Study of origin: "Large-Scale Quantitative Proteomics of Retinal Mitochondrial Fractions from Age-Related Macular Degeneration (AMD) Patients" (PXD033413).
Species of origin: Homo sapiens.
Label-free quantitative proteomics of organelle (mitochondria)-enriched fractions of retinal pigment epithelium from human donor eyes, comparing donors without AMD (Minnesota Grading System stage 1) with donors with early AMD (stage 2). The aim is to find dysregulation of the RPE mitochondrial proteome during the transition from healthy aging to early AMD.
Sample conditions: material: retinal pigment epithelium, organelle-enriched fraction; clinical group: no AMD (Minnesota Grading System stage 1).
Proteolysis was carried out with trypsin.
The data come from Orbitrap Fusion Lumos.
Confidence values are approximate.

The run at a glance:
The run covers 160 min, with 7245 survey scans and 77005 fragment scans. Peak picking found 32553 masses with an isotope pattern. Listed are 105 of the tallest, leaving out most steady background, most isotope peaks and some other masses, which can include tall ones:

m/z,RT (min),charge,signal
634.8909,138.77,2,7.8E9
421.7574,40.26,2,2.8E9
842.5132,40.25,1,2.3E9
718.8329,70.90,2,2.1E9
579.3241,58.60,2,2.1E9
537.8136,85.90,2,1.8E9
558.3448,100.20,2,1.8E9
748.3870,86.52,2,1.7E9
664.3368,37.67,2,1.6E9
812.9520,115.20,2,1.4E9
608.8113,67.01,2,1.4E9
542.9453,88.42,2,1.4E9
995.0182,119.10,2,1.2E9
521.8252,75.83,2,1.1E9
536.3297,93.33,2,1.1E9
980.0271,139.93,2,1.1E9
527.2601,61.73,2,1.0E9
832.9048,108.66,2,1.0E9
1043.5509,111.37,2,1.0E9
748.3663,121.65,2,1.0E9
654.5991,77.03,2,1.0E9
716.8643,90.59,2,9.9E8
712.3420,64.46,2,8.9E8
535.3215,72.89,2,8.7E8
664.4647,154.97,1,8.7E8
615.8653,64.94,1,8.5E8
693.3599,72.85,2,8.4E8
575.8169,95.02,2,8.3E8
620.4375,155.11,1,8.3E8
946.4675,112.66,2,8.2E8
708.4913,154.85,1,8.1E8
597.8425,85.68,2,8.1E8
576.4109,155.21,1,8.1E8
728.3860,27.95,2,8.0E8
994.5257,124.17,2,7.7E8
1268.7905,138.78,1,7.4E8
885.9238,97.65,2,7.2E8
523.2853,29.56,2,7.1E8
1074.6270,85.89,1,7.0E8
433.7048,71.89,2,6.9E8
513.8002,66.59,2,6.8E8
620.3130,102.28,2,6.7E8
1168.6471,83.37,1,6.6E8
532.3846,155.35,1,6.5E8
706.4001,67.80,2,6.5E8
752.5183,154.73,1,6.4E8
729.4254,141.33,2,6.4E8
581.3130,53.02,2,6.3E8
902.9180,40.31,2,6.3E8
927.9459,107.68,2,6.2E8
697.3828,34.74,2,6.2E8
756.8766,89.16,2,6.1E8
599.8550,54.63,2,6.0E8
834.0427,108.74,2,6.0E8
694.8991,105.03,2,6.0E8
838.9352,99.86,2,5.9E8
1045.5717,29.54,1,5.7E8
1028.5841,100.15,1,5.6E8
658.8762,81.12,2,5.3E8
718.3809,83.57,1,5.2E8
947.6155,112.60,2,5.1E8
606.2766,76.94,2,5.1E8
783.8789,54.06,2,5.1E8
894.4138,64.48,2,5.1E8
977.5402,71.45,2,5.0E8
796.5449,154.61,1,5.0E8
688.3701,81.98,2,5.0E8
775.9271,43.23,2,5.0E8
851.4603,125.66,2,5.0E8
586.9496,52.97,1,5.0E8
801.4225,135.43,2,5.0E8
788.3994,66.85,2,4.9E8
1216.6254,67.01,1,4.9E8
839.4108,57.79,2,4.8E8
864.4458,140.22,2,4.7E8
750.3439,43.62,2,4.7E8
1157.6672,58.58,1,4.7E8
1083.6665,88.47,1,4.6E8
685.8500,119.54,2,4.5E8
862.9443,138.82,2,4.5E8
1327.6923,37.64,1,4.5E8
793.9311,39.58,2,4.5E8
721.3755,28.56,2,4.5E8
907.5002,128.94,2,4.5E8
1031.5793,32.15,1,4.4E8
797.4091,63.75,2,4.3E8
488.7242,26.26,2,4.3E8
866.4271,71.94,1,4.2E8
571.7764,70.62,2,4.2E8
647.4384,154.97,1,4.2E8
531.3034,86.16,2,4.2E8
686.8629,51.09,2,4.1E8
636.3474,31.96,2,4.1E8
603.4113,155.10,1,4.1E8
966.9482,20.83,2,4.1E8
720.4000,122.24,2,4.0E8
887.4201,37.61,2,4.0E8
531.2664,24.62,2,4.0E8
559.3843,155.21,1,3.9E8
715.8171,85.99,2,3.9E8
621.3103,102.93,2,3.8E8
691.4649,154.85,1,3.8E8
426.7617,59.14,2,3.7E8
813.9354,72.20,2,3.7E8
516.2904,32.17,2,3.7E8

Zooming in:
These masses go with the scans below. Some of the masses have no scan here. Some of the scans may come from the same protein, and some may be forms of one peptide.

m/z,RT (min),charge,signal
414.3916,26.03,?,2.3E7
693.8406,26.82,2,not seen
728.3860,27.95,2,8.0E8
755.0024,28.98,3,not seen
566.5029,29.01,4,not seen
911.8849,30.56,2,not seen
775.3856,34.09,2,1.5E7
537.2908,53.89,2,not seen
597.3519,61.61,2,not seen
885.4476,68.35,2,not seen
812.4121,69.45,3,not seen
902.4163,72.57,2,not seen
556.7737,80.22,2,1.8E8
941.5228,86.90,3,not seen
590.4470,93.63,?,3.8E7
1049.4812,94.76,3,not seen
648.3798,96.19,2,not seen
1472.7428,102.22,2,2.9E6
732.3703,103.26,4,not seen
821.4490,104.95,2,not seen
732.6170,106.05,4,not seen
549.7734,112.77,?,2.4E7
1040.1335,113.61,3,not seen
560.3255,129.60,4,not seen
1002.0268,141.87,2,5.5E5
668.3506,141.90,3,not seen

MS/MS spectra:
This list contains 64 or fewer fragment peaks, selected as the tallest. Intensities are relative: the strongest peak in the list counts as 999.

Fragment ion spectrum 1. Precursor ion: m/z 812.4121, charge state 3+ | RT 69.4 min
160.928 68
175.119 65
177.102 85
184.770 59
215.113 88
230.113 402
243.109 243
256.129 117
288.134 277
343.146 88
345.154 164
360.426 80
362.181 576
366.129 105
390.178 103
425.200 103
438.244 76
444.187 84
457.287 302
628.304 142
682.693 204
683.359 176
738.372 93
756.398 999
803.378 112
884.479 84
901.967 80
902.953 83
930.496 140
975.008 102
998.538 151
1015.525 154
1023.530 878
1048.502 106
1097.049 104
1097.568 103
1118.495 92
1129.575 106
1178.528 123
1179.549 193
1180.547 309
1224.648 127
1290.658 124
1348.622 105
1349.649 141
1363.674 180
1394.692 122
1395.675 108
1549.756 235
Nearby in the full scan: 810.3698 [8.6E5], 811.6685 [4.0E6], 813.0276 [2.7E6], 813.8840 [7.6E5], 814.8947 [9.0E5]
Top hit: GGAGFPTGLKWSFMNKPSDGRPK (prob. 90%)
Source protein: NADH dehydrogenase [ubiquinone] flavoprotein 1, mitochondrial (NDUFV1, P49821)
Annotated peaks: 215.11 (a4) | 243.11 (b4) | 256.13 (internal PTG) | 362.18 (a5) | 390.18 (b5) | 457.29 (y4) | 756.40 (y7) | 975.01 (y17 2+) | 998.54 (y9) | 1023.53 (y18 2+) | 1129.58 (y10) | 1363.67 (y12) | 1549.76 (y13)

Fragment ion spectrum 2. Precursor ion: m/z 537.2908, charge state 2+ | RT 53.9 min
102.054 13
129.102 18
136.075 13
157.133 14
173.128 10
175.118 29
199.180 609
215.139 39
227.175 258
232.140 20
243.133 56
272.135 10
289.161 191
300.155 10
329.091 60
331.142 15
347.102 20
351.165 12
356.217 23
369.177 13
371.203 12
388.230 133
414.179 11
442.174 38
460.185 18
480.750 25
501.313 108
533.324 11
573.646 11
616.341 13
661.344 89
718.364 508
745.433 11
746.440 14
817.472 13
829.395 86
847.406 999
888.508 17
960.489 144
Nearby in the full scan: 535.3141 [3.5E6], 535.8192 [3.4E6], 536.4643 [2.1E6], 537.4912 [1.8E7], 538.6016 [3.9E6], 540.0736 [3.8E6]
Top hit: LLEGC(+57.02)LVGGR (prob. 99%)
Source protein: NADH dehydrogenase [ubiquinone] flavoprotein 1, mitochondrial (NDUFV1, P49821)
Annotated peaks: 102.05 (immonium E) | 175.12 (y1) | 199.18 (a2) | 215.14 (internal LE-CO) | 227.18 (b2) | 232.14 (y2) | 243.13 (internal LE) | 272.14 (y3-NH3) | 289.16 (y3) | 300.16 (internal LEG) | 329.09 (internal EGC(+57.02)-H2O) | 331.14 (internal GC(+57.02)L) | 347.10 (internal EGC(+57.02)) | 356.22 (b3) | 371.20 (y4-NH3) | 388.23 (y4) | 460.19 (internal LEGC(+57.02)) | 480.75 (y9 2+) | 501.31 (y5) | 661.34 (y6) | 718.36 (y7) | 829.40 (y8-H2O) | 847.41 (y8) | 960.49 (y9)

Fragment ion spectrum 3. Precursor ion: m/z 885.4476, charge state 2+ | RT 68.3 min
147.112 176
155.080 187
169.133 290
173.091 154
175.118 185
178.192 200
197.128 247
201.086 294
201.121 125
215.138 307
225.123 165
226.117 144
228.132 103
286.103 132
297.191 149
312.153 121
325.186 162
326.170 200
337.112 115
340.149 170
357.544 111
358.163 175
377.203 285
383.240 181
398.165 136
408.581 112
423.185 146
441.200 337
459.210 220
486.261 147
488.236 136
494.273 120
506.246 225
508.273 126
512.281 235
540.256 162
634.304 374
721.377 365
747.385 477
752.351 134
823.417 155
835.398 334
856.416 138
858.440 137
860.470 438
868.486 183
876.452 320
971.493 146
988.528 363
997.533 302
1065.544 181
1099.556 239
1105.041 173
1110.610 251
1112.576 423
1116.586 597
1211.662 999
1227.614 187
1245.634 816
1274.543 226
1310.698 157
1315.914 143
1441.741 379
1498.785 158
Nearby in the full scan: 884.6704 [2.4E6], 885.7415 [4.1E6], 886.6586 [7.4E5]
Top hit: AEAGPVEQQLLQETEK (prob. 99%)
Source protein: A-kinase anchor protein 9 (AKAP9, Q99996)
Annotated peaks: 147.11 (y1) | 155.08 (internal GP) | 169.13 (internal PV-CO) | 173.09 (a2) | 197.13 (internal PV) | 201.09 (b2) | 226.12 (internal AGP) | 325.19 (internal AGPV) | 326.17 (internal PVE) | 377.20 (y3) | 488.24 (y4-H2O) | 506.25 (y4) | 634.30 (y5) | 721.38 (y12 2+) | 747.39 (y6) | 860.47 (y7) | 971.49 (y8-NH3) | 988.53 (y8) | 1099.56 (y9-NH3) | 1116.59 (y9) | 1227.61 (y10-H2O) | 1245.63 (y10) | 1441.74 (y12) | 1498.79 (y13)

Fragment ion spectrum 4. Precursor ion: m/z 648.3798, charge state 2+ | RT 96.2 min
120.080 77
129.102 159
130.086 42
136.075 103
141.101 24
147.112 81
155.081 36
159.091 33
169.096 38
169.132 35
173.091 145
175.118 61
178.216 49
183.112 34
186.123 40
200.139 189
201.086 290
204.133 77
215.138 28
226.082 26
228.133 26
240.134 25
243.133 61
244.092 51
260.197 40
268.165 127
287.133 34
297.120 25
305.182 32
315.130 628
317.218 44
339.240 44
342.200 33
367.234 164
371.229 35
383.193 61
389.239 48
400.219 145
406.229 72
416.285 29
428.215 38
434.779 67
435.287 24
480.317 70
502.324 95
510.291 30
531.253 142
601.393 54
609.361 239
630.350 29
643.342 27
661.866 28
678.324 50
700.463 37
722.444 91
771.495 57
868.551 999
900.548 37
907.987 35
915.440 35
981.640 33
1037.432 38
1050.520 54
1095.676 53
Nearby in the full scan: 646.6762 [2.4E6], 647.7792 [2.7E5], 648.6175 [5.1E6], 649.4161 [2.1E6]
Top hit: AENIPAVVIEIK (prob. 99%)
Source protein: Proton-coupled zinc antiporter SLC30A1 (SLC30A1, Q9Y6M5)
Annotated peaks: 129.10 (y1-H2O) | 130.09 (y1-NH3) | 141.10 (internal PA-CO) | 147.11 (y1) | 169.10 (internal PA) | 173.09 (a2) | 200.14 (internal NI-CO) | 201.09 (b2) | 215.14 (internal IE-CO) | 226.08 (internal EN-H2O) | 228.13 (internal NI) | 243.13 (internal IE) | 244.09 (internal EN) | 260.20 (y2) | 268.17 (internal PAV) | 287.13 (a3) | 297.12 (b3-H2O) | 315.13 (b3) | 342.20 (internal VIE) | 367.23 (internal PAVV) | 371.23 (y3-H2O) | 389.24 (y3) | 400.22 (a4) | 428.22 (b4) | 434.78 (y8 2+) | 480.32 (internal PAVVI) | 502.32 (y4) | 601.39 (y5) | 609.36 (internal PAVVIE) | 700.46 (y6) | 771.50 (y7) | 868.55 (y8) | 981.64 (y9) | 1095.68 (y10)

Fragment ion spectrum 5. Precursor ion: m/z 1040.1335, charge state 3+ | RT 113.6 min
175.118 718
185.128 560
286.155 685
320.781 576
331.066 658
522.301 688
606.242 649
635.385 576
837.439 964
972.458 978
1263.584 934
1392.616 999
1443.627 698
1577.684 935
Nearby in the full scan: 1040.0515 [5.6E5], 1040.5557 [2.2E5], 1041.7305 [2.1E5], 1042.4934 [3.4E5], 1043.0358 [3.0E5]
Top hit: ALVLDC(+57.02)HYPEDEVGQED(-18.01)EAESDIFSIR (prob. 30%)
Source protein: Complement component 1 Q subcomponent-binding protein, mitochondrial (C1QBP, Q07021), if the peptide is right
Annotated peaks: 175.12 (y1) | 185.13 (b2) | 522.30 (y4) | 635.39 (y5) | 837.44 (y7) | 972.46 (b8) | 1263.58 (y11) | 1392.62 (y12)

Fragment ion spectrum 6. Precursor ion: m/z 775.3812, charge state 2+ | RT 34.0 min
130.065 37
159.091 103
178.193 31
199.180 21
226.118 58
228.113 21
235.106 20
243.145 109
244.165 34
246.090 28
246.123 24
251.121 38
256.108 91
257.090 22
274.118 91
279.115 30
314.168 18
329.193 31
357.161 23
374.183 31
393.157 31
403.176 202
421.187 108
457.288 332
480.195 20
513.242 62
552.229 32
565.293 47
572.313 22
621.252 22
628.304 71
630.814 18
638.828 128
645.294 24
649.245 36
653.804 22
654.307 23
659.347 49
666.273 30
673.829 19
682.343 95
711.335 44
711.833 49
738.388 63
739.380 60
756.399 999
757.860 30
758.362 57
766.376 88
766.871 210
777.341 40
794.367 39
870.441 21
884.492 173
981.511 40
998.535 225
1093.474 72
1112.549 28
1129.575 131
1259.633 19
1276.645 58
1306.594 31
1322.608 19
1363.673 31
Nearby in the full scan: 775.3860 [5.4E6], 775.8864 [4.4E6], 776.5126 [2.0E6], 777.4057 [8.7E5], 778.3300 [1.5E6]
Against scan 1, the neutral mass is about 885.47 Da lighter. Shared peaks include scan 1's y4, y7, y9, y10 and y12.
Top hit: WSFMNKPSDGRPK (prob. 99%)
Source protein: NADH dehydrogenase [ubiquinone] flavoprotein 1, mitochondrial (NDUFV1, P49821)
Annotated peaks: 159.09 (immonium W) | 235.11 (internal SF) | 243.15 (internal NK) | 244.17 (y2) | 246.09 (internal MN) | 246.12 (a2) | 251.12 (internal FM-CO) | 256.11 (b2-H2O) | 274.12 (b2) | 279.12 (internal FM) | 374.18 (internal MNK) | 393.16 (internal FMN) | 403.18 (b3-H2O) | 421.19 (b3) | 457.29 (y4) | 513.24 (internal PSDGR) | 552.23 (b4) | 565.29 (y10 2+) | 572.31 (y5) | 638.83 (y11 2+) | 645.29 (b11-NH3 2+) | 649.25 (b5-NH3) | 653.80 (b11 2+) | 654.31 (b11 2+ isotope) | 659.35 (y6) | 666.27 (b5) | 673.83 (y12-NH3 2+) | 682.34 (y12 2+) | 738.39 (y7-H2O) | 739.38 (y7-NH3) | 756.40 (y7) | 766.38 (precursor-H2O 2+) | 766.87 (precursor-NH3 2+) | 777.34 (b6-NH3) | 794.37 (b6) | 884.49 (y8) | 981.51 (y9-NH3) | 998.54 (y9) | 1093.47 (b9) | 1112.55 (y10-NH3) | 1129.58 (y10) | 1259.63 (y11-NH3) | 1276.65 (y11) | 1306.59 (b11) | 1363.67 (y12)

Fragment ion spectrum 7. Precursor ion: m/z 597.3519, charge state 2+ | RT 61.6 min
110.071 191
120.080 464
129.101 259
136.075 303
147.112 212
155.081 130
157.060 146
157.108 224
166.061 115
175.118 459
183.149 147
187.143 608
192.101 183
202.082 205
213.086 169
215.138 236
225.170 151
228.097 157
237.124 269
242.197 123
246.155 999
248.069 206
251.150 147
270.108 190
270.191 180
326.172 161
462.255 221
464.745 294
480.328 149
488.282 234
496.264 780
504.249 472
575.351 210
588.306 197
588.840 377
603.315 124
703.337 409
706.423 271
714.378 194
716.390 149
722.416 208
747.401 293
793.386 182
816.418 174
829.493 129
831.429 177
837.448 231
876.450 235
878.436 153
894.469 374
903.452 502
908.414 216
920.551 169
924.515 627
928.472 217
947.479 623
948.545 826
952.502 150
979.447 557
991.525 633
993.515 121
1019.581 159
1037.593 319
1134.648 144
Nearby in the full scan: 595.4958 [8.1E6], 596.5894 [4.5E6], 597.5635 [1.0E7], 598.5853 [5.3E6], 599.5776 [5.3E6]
Top hit: RIPIPELEAR (prob. 99%)
Source protein: Mitochondrial-processing peptidase subunit beta (PMPCB, O75439)
Annotated peaks: 157.11 (y1-H2O) | 175.12 (y1) | 242.20 (a2) | 246.16 (y2) | 270.19 (b2) | 480.33 (b4) | 488.28 (y4) | 588.84 (precursor-NH3 2+) | 706.42 (b6) | 714.38 (y6) | 920.55 (a8) | 924.52 (y8) | 948.55 (b8) | 1019.58 (b9) | 1037.59 (y9)
Another precursor seems to contribute: SGFSLDNGELR, 2+, precursor 597.79. Ions: 588.31 (y5) | 703.34 (y6) | 816.42 (y7) | 903.45 (y8)

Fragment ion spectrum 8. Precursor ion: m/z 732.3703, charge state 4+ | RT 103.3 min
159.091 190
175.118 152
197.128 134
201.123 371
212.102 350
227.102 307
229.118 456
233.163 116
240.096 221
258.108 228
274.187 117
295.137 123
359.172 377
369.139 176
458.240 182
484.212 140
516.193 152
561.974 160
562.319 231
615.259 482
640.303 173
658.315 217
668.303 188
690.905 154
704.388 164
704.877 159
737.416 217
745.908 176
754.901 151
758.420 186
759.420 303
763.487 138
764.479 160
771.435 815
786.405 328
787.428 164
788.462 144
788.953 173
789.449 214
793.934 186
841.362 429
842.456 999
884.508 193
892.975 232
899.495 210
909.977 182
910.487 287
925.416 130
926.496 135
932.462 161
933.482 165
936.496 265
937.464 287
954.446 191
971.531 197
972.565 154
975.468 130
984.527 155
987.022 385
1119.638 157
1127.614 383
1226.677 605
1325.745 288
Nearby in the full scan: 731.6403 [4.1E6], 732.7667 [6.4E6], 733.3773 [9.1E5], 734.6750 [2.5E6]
Top hit: VEEQEPELTSTPNFVVEVIKND(-18.01)DGKK (prob. 45%) or VEEQEPELTSTPNFVVEVIKNDD(-18.01)GKK (prob. 45%)
Source protein: Complement component 1 Q subcomponent-binding protein, mitochondrial (C1QBP, Q07021)
Annotated peaks, taking the likeliest candidate: 201.12 (a2) | 212.10 (internal PN) | 227.10 (internal EP) | 229.12 (b2) | 240.10 (internal EQ-H2O) | 258.11 (internal EQ) | 359.17 (internal PNF) | 458.24 (internal PNFV) | 516.19 (internal EEQE) | 561.97 (y15 3+) | 615.26 (b5) | 640.30 (y6-H2O) | 658.32 (y6) | 786.41 (y7) | 793.93 (y14 2+) | 841.36 (b7) | 842.46 (y15 2+) | 892.98 (y16 2+) | 899.50 (y8) | 936.50 (y17 2+) | 954.45 (b8) | 987.02 (y18 2+) | 1127.61 (y10) | 1226.68 (y11) | 1325.75 (y12)

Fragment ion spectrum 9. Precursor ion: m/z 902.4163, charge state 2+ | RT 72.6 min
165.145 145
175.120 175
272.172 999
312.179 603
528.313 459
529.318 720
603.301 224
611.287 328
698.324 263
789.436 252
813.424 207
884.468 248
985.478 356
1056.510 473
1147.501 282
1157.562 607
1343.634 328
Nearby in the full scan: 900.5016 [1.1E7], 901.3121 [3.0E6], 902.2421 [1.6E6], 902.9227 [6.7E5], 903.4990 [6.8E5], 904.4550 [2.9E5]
Top hit: TDPFWTASSLSPSDHR (prob. 99%)
Source protein: Glycerophosphodiester phosphodiesterase domain-containing protein 5 (GDPD5, Q8WTR4)
Annotated peaks: 175.12 (y1) | 312.18 (y2) | 611.29 (y5) | 698.32 (y6) | 985.48 (y9) | 1056.51 (y10) | 1157.56 (y11) | 1343.63 (y12)

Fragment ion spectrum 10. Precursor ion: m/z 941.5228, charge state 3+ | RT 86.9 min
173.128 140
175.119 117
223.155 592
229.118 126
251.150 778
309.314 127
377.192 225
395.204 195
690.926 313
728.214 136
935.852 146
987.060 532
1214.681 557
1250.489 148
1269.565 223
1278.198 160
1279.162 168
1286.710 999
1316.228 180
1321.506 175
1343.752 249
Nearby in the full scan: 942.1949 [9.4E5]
Top hit: HLGSPATSVPGMGLHPPGPPLARPILPR (prob. 60%)
Source protein: Endoplasmic reticulum junction formation protein lunapark (LNPK, Q9C0E8), if the peptide is right
Annotated peaks: 175.12 (y1) | 223.16 (a2) | 251.15 (b2) | 377.19 (b4-H2O) | 395.20 (b4) | 690.93 (y13 2+) | 935.85 (precursor-NH3 3+) | 987.06 (y19 2+) | 1214.68 (y24 2+) | 1278.20 (y26-NH3 2+) | 1286.71 (y26 2+)

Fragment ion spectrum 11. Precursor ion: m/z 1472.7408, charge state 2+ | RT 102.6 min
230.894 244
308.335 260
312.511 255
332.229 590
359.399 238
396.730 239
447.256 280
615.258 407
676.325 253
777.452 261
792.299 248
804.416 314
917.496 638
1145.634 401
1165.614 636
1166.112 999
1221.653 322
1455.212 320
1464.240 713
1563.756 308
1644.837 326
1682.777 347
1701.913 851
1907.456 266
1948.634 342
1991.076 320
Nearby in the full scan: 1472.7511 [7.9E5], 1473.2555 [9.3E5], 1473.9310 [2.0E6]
Top hit: VEEQEPELTSTPNFVVEVIKNDDGKK (prob. 90%)
Source protein: Complement component 1 Q subcomponent-binding protein, mitochondrial (C1QBP, Q07021)
Annotated peaks: 332.23 (y3) | 447.26 (y4) | 615.26 (b5) | 676.33 (y6) | 804.42 (y7) | 917.50 (y8) | 1145.63 (y10) | 1165.61 (y21 2+) | 1166.11 (y21 2+ isotope) | 1464.24 (precursor-NH3 2+) | 1682.78 (b15-H2O) | 1701.91 (y15) | 1991.08 (y18)

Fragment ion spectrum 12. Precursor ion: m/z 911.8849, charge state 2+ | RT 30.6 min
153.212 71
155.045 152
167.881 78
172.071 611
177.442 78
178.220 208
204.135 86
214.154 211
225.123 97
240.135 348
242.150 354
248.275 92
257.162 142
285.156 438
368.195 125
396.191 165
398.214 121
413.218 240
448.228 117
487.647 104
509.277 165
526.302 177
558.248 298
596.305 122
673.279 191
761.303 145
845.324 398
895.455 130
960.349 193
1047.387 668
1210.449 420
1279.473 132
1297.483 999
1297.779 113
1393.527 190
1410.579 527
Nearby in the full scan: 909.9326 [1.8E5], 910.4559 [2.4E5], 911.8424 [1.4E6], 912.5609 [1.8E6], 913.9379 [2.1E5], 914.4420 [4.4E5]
Top hit: GNIQLSYSDGDDC(+57.02)GHGK (prob. 99%)
Source protein: Cation-independent mannose-6-phosphate receptor (IGF2R, P11717)
Annotated peaks: 155.05 (b2-NH3) | 172.07 (b2) | 204.14 (y2) | 214.15 (internal IQ-CO) | 242.15 (internal IQ) | 257.16 (a3) | 285.16 (b3) | 396.19 (b4-NH3) | 398.21 (y4) | 413.22 (b4) | 509.28 (b5-NH3) | 526.30 (b5) | 558.25 (y5) | 596.31 (b6-NH3) | 673.28 (y6) | 761.30 (y14-NH3 2+) | 845.32 (y8) | 960.35 (y9) | 1047.39 (y10) | 1210.45 (y11) | 1279.47 (y12-H2O) | 1297.48 (y12) | 1393.53 (y13-NH3) | 1410.58 (y13)

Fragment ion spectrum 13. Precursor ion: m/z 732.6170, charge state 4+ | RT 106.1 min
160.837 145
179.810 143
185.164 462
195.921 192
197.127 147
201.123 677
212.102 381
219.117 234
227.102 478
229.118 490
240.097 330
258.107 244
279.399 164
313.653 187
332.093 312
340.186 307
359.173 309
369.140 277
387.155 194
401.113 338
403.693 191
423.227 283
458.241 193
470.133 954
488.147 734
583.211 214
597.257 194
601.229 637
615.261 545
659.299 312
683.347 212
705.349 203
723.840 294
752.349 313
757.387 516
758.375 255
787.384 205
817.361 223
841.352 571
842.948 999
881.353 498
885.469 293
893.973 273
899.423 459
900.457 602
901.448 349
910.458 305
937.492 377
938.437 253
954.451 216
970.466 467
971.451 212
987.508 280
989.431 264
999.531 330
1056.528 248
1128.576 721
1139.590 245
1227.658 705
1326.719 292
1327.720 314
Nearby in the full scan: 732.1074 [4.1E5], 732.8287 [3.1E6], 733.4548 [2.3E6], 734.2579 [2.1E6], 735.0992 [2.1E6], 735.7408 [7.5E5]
Top hit: VEEQEPELTSTPNFVVEVIKN(-17.03)DDGKK (prob. 35%)
Source protein: Complement component 1 Q subcomponent-binding protein, mitochondrial (C1QBP, Q07021), if the peptide is right
Annotated peaks: 201.12 (a2) | 229.12 (b2) | 340.19 (internal PEL) | 359.17 (internal PNF) | 458.24 (internal PNFV) | 597.26 (b5-H2O) | 615.26 (b5) | 659.30 (y6) | 787.38 (y7) | 841.35 (b7) | 842.95 (y15 2+) | 900.46 (y24 3+) | 954.45 (b8) | 987.51 (y18 2+) | 999.53 (y9) | 1128.58 (y10) | 1227.66 (y11) | 1326.72 (y12) | 1327.72 (y12 isotope)

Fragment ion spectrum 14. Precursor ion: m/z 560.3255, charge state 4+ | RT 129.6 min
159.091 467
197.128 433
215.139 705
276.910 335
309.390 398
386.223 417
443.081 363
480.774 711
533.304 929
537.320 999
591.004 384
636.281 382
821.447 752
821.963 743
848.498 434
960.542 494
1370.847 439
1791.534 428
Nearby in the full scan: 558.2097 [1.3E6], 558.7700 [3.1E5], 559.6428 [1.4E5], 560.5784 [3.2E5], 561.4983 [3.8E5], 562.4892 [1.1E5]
Top hit: EILLKGPDWILGEIKTSGLR (prob. 60%)
Source protein: NADH dehydrogenase [ubiquinone] flavoprotein 1, mitochondrial (NDUFV1, P49821), if the peptide is right
Annotated peaks: 159.09 (immonium W) | 215.14 (a2) | 480.77 (y9 2+) | 533.30 (y5) | 537.32 (y10 2+) | 821.45 (y15 2+) | 960.54 (y9)

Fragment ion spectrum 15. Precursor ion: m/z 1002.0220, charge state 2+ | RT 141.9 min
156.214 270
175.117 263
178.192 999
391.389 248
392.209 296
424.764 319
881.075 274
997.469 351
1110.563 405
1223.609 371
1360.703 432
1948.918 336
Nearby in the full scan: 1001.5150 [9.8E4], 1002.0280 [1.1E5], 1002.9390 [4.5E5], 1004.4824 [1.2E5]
Top hit: IWTELHILSQFMDTLR (prob. 90%)
Source protein: Retinal-specific phospholipid-transporting ATPase ABCA4 (ABCA4, P78363)
Annotated peaks: 175.12 (y1) | 997.47 (y8) | 1110.56 (y9) | 1360.70 (y11)

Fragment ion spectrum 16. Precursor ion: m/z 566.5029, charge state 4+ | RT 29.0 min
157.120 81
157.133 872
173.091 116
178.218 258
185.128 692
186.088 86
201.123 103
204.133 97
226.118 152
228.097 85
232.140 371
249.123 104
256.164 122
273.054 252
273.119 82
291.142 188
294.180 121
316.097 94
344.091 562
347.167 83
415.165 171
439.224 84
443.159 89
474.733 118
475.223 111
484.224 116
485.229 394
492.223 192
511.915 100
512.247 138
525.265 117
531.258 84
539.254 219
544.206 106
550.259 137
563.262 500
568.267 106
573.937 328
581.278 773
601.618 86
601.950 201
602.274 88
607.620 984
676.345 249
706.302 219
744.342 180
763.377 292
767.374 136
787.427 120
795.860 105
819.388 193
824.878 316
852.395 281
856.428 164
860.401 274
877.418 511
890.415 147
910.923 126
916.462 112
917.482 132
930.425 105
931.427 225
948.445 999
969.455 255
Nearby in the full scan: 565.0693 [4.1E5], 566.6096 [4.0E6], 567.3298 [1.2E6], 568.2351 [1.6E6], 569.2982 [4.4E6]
Top hit: C(+39.99)EAVTADSRPHSPQYPHDGR (prob. 75%)
Source protein: 5,6-dihydroxyindole-2-carboxylic acid oxidase (TYRP1, P17643), if the peptide is right
Annotated peaks: 173.09 (internal TA) | 201.12 (internal VT) | 226.12 (internal PQ) | 232.14 (y2) | 273.05 (b2) | 291.14 (y5 2+) | 316.10 (a3) | 344.09 (b3) | 347.17 (y3) | 415.17 (a4) | 443.16 (b4) | 484.22 (y4) | 485.23 (y8 2+) | 511.92 (y13 3+) | 512.25 (y13 3+ isotope) | 544.21 (b5) | 550.26 (y14 3+) | 563.26 (y5-H2O) | 573.94 (y15 3+) | 581.28 (y5) | 607.62 (y16 3+) | 744.34 (y6) | 767.37 (y13 2+) | 824.88 (y14 2+) | 860.40 (y15 2+) | 910.92 (y16 2+) | 969.46 (y8)

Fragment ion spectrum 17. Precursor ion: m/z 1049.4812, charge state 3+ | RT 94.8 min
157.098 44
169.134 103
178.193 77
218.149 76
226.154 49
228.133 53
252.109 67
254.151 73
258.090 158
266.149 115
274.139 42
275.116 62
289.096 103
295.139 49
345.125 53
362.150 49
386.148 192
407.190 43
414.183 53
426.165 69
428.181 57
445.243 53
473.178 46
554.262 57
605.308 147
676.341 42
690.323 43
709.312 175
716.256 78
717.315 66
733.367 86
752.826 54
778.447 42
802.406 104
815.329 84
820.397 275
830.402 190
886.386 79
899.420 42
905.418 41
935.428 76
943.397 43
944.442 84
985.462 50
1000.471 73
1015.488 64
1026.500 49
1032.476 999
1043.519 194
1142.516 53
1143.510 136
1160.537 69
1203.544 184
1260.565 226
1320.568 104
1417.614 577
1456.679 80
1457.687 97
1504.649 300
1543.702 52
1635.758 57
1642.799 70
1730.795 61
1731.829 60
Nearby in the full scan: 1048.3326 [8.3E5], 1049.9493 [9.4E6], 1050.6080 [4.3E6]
Top hit: KYDFYINVC(+57.02)GPVSVSPC(+57.02)QPDSGAC(+57.02)QVAK (prob. 99%)
Source protein: Cation-independent mannose-6-phosphate receptor (IGF2R, P11717)
Annotated peaks: 218.15 (y2) | 228.13 (internal IN) | 254.15 (internal GPV) | 258.09 (internal PC(+57.02)) | 274.14 (internal SVS) | 289.10 (internal C(+57.02)Q) | 345.13 (internal SPC(+57.02)) | 386.15 (internal PC(+57.02)Q) | 407.19 (b3) | 414.18 (internal VC(+57.02)GP) | 426.17 (internal YDF) | 473.18 (internal SPC(+57.02)Q) | 554.26 (b4) | 605.31 (y5) | 676.34 (y6) | 709.31 (y13 2+) | 717.32 (b5) | 733.37 (y7) | 752.83 (y14 2+) | 802.41 (a6) | 820.40 (y8) | 830.40 (b6) | 905.42 (b16-NH3 2+) | 935.43 (y9) | 944.44 (b7) | 985.46 (b17-NH3 2+) | 1026.50 (b8-NH3) | 1032.48 (y10) | 1043.52 (b8) | 1142.52 (y11-H2O) | 1143.51 (y11-NH3) | 1160.54 (y11) | 1203.54 (b9) | 1260.57 (b10) | 1320.57 (y12) | 1417.61 (y13) | 1456.68 (b12) | 1457.69 (b12 isotope) | 1504.65 (y14) | 1543.70 (b13) | 1642.80 (b14)

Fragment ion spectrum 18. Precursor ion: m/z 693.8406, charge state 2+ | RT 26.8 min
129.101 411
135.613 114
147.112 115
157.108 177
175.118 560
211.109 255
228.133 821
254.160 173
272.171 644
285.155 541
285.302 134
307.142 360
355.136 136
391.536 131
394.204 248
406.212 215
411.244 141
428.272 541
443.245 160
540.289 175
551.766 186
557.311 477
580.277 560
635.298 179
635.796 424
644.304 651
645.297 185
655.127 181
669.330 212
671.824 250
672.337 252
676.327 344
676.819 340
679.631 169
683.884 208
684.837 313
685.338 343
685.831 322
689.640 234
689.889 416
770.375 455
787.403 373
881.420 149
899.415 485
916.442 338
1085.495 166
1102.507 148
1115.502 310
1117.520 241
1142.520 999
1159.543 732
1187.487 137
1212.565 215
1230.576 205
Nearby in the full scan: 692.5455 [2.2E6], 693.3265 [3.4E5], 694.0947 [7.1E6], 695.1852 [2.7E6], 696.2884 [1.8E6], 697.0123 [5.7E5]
Top hit: VQGWETEERPR (prob. 99%)
Source protein: Peroxiredoxin-4 (PRDX4, Q13162)
Annotated peaks: 157.11 (y1-H2O) | 175.12 (y1) | 211.11 (b2-NH3) | 228.13 (b2) | 254.16 (y2-H2O) | 272.17 (y2) | 285.16 (b3) | 394.20 (y6 2+) | 411.24 (y3-NH3) | 428.27 (y3) | 540.29 (y4-NH3) | 551.77 (y8 2+) | 557.31 (y4) | 580.28 (y9 2+) | 635.30 (y10-H2O 2+) | 635.80 (y10-NH3 2+) | 644.30 (y10 2+) | 669.33 (y5-NH3) | 684.84 (precursor-H2O 2+) | 685.34 (precursor-H2O 2+ isotope) | 770.38 (y6-NH3) | 787.40 (y6) | 899.42 (y7-NH3) | 916.44 (y7) | 1085.50 (y8-NH3) | 1115.50 (b9) | 1142.52 (y9-NH3) | 1159.54 (y9) | 1212.57 (b10)

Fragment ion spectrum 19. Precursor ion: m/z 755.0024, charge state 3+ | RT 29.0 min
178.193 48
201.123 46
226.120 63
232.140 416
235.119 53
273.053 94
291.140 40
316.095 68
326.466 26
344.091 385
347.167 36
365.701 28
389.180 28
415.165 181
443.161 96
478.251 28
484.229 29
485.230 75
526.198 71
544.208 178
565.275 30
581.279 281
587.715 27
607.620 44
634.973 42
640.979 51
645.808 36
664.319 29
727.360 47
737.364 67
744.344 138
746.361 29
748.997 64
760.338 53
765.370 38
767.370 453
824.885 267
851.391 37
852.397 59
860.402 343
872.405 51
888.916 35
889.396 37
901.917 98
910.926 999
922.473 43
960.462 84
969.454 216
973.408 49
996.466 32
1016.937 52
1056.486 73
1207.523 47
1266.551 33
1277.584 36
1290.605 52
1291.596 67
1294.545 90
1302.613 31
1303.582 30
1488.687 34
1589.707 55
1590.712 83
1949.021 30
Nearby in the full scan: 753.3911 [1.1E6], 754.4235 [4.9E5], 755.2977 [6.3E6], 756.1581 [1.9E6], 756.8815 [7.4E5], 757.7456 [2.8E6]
Top hit: C(+39.99)EAVTADSRPHSPQYPHDGR (prob. 75%)
Source protein: 5,6-dihydroxyindole-2-carboxylic acid oxidase (TYRP1, P17643), if the peptide is right
Annotated peaks: 201.12 (internal VT) | 226.12 (internal PQ) | 232.14 (y2) | 235.12 (internal PH) | 273.05 (b2) | 291.14 (y5 2+) | 316.10 (a3) | 344.09 (b3) | 347.17 (y3) | 389.18 (internal PQY) | 415.17 (a4) | 443.16 (b4) | 478.25 (internal SRPH) | 484.23 (y4) | 485.23 (y8 2+) | 526.20 (b5-H2O) | 544.21 (b5) | 581.28 (y5) | 645.81 (y11 2+) | 664.32 (y18 3+) | 744.34 (y6) | 749.00 (precursor-H2O 3+) | 760.34 (b14 2+) | 767.37 (y13 2+) | 824.89 (y14 2+) | 851.39 (y15-H2O 2+) | 860.40 (y15 2+) | 872.41 (y7) | 901.92 (y16-H2O 2+) | 910.93 (y16 2+) | 960.46 (y17 2+) | 969.45 (y8) | 973.41 (b9) | 1056.49 (y9) | 1207.52 (b11) | 1266.55 (a12) | 1290.61 (y11) | 1294.55 (b12)

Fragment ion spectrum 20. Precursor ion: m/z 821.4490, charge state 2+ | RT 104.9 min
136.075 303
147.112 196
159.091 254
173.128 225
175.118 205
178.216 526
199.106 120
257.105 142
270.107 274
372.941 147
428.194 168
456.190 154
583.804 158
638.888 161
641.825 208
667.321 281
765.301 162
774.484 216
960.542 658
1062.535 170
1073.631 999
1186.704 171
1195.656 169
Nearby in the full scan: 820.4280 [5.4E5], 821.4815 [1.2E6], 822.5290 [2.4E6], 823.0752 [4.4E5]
Top hit: GPDWILGEIKTSGLR (prob. 90%)
Source protein: NADH dehydrogenase [ubiquinone] flavoprotein 1, mitochondrial (NDUFV1, P49821)
Annotated peaks: 159.09 (immonium W) | 175.12 (y1) | 270.11 (b3) | 428.19 (a4) | 456.19 (b4) | 774.48 (y7) | 960.54 (y9) | 1073.63 (y10) | 1186.70 (y11)

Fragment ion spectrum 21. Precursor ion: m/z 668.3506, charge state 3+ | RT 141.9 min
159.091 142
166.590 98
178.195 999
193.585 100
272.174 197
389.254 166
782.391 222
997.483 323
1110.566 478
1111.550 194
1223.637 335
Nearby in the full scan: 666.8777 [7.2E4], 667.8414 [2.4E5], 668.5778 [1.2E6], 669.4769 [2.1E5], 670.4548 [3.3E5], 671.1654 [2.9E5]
Top hit: IWTELHILSQFMDTLR (prob. 90%)
Source protein: Retinal-specific phospholipid-transporting ATPase ABCA4 (ABCA4, P78363)
Annotated peaks: 159.09 (immonium W) | 272.17 (a2) | 389.25 (y3) | 782.39 (y6) | 997.48 (y8) | 1110.57 (y9)

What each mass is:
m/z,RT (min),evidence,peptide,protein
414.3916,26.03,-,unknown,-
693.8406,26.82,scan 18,VQGWETEERPR,PRDX4
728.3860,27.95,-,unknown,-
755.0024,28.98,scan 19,C(+39.99)EAVTADSRPHSPQYPHDGR (uncertain),"TYRP1, if the peptide is right"
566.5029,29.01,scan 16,C(+39.99)EAVTADSRPHSPQYPHDGR (uncertain),"TYRP1, if the peptide is right"
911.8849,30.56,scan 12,GNIQLSYSDGDDC(+57.02)GHGK,IGF2R
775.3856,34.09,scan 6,WSFMNKPSDGRPK,NDUFV1
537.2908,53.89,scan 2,LLEGC(+57.02)LVGGR,NDUFV1
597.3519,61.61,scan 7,RIPIPELEAR,PMPCB
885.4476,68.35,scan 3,AEAGPVEQQLLQETEK,AKAP9
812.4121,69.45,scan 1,GGAGFPTGLKWSFMNKPSDGRPK,NDUFV1
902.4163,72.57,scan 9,TDPFWTASSLSPSDHR,GDPD5
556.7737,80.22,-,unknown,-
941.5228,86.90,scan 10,HLGSPATSVPGMGLHPPGPPLARPILPR (uncertain),"LNPK, if the peptide is right"
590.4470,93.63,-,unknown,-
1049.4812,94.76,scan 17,KYDFYINVC(+57.02)GPVSVSPC(+57.02)QPDSGAC(+57.02)QVAK,IGF2R
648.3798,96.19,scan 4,AENIPAVVIEIK,SLC30A1
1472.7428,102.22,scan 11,VEEQEPELTSTPNFVVEVIKNDDGKK,C1QBP
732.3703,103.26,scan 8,VEEQEPELTSTPNFVVEVIKND(-18.01)DGKK (site uncertain),C1QBP
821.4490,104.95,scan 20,GPDWILGEIKTSGLR,NDUFV1
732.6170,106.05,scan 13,VEEQEPELTSTPNFVVEVIKN(-17.03)DDGKK (only a guess),"C1QBP, if the peptide is right"
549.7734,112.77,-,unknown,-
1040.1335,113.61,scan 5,ALVLDC(+57.02)HYPEDEVGQED(-18.01)EAESDIFSIR (only a guess),"C1QBP, if the peptide is right"
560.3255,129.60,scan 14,EILLKGPDWILGEIKTSGLR (uncertain),"NDUFV1, if the peptide is right"
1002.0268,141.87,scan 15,IWTELHILSQFMDTLR,ABCA4
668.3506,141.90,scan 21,IWTELHILSQFMDTLR,ABCA4

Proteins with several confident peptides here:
- Scans 1, 2, 6 and 20: 4 peptides of NADH dehydrogenase [ubiquinone] flavoprotein 1, mitochondrial (NDUFV1, P49821). These scans cover residues 72-86, 89-111 and 138-147 of its 464 residues. Scan 14 may belong here too.
- Scans 12 and 17: 2 peptides of Cation-independent mannose-6-phosphate receptor (IGF2R, P11717). These scans cover residues 560-576 and 656-683 of its 2491 residues.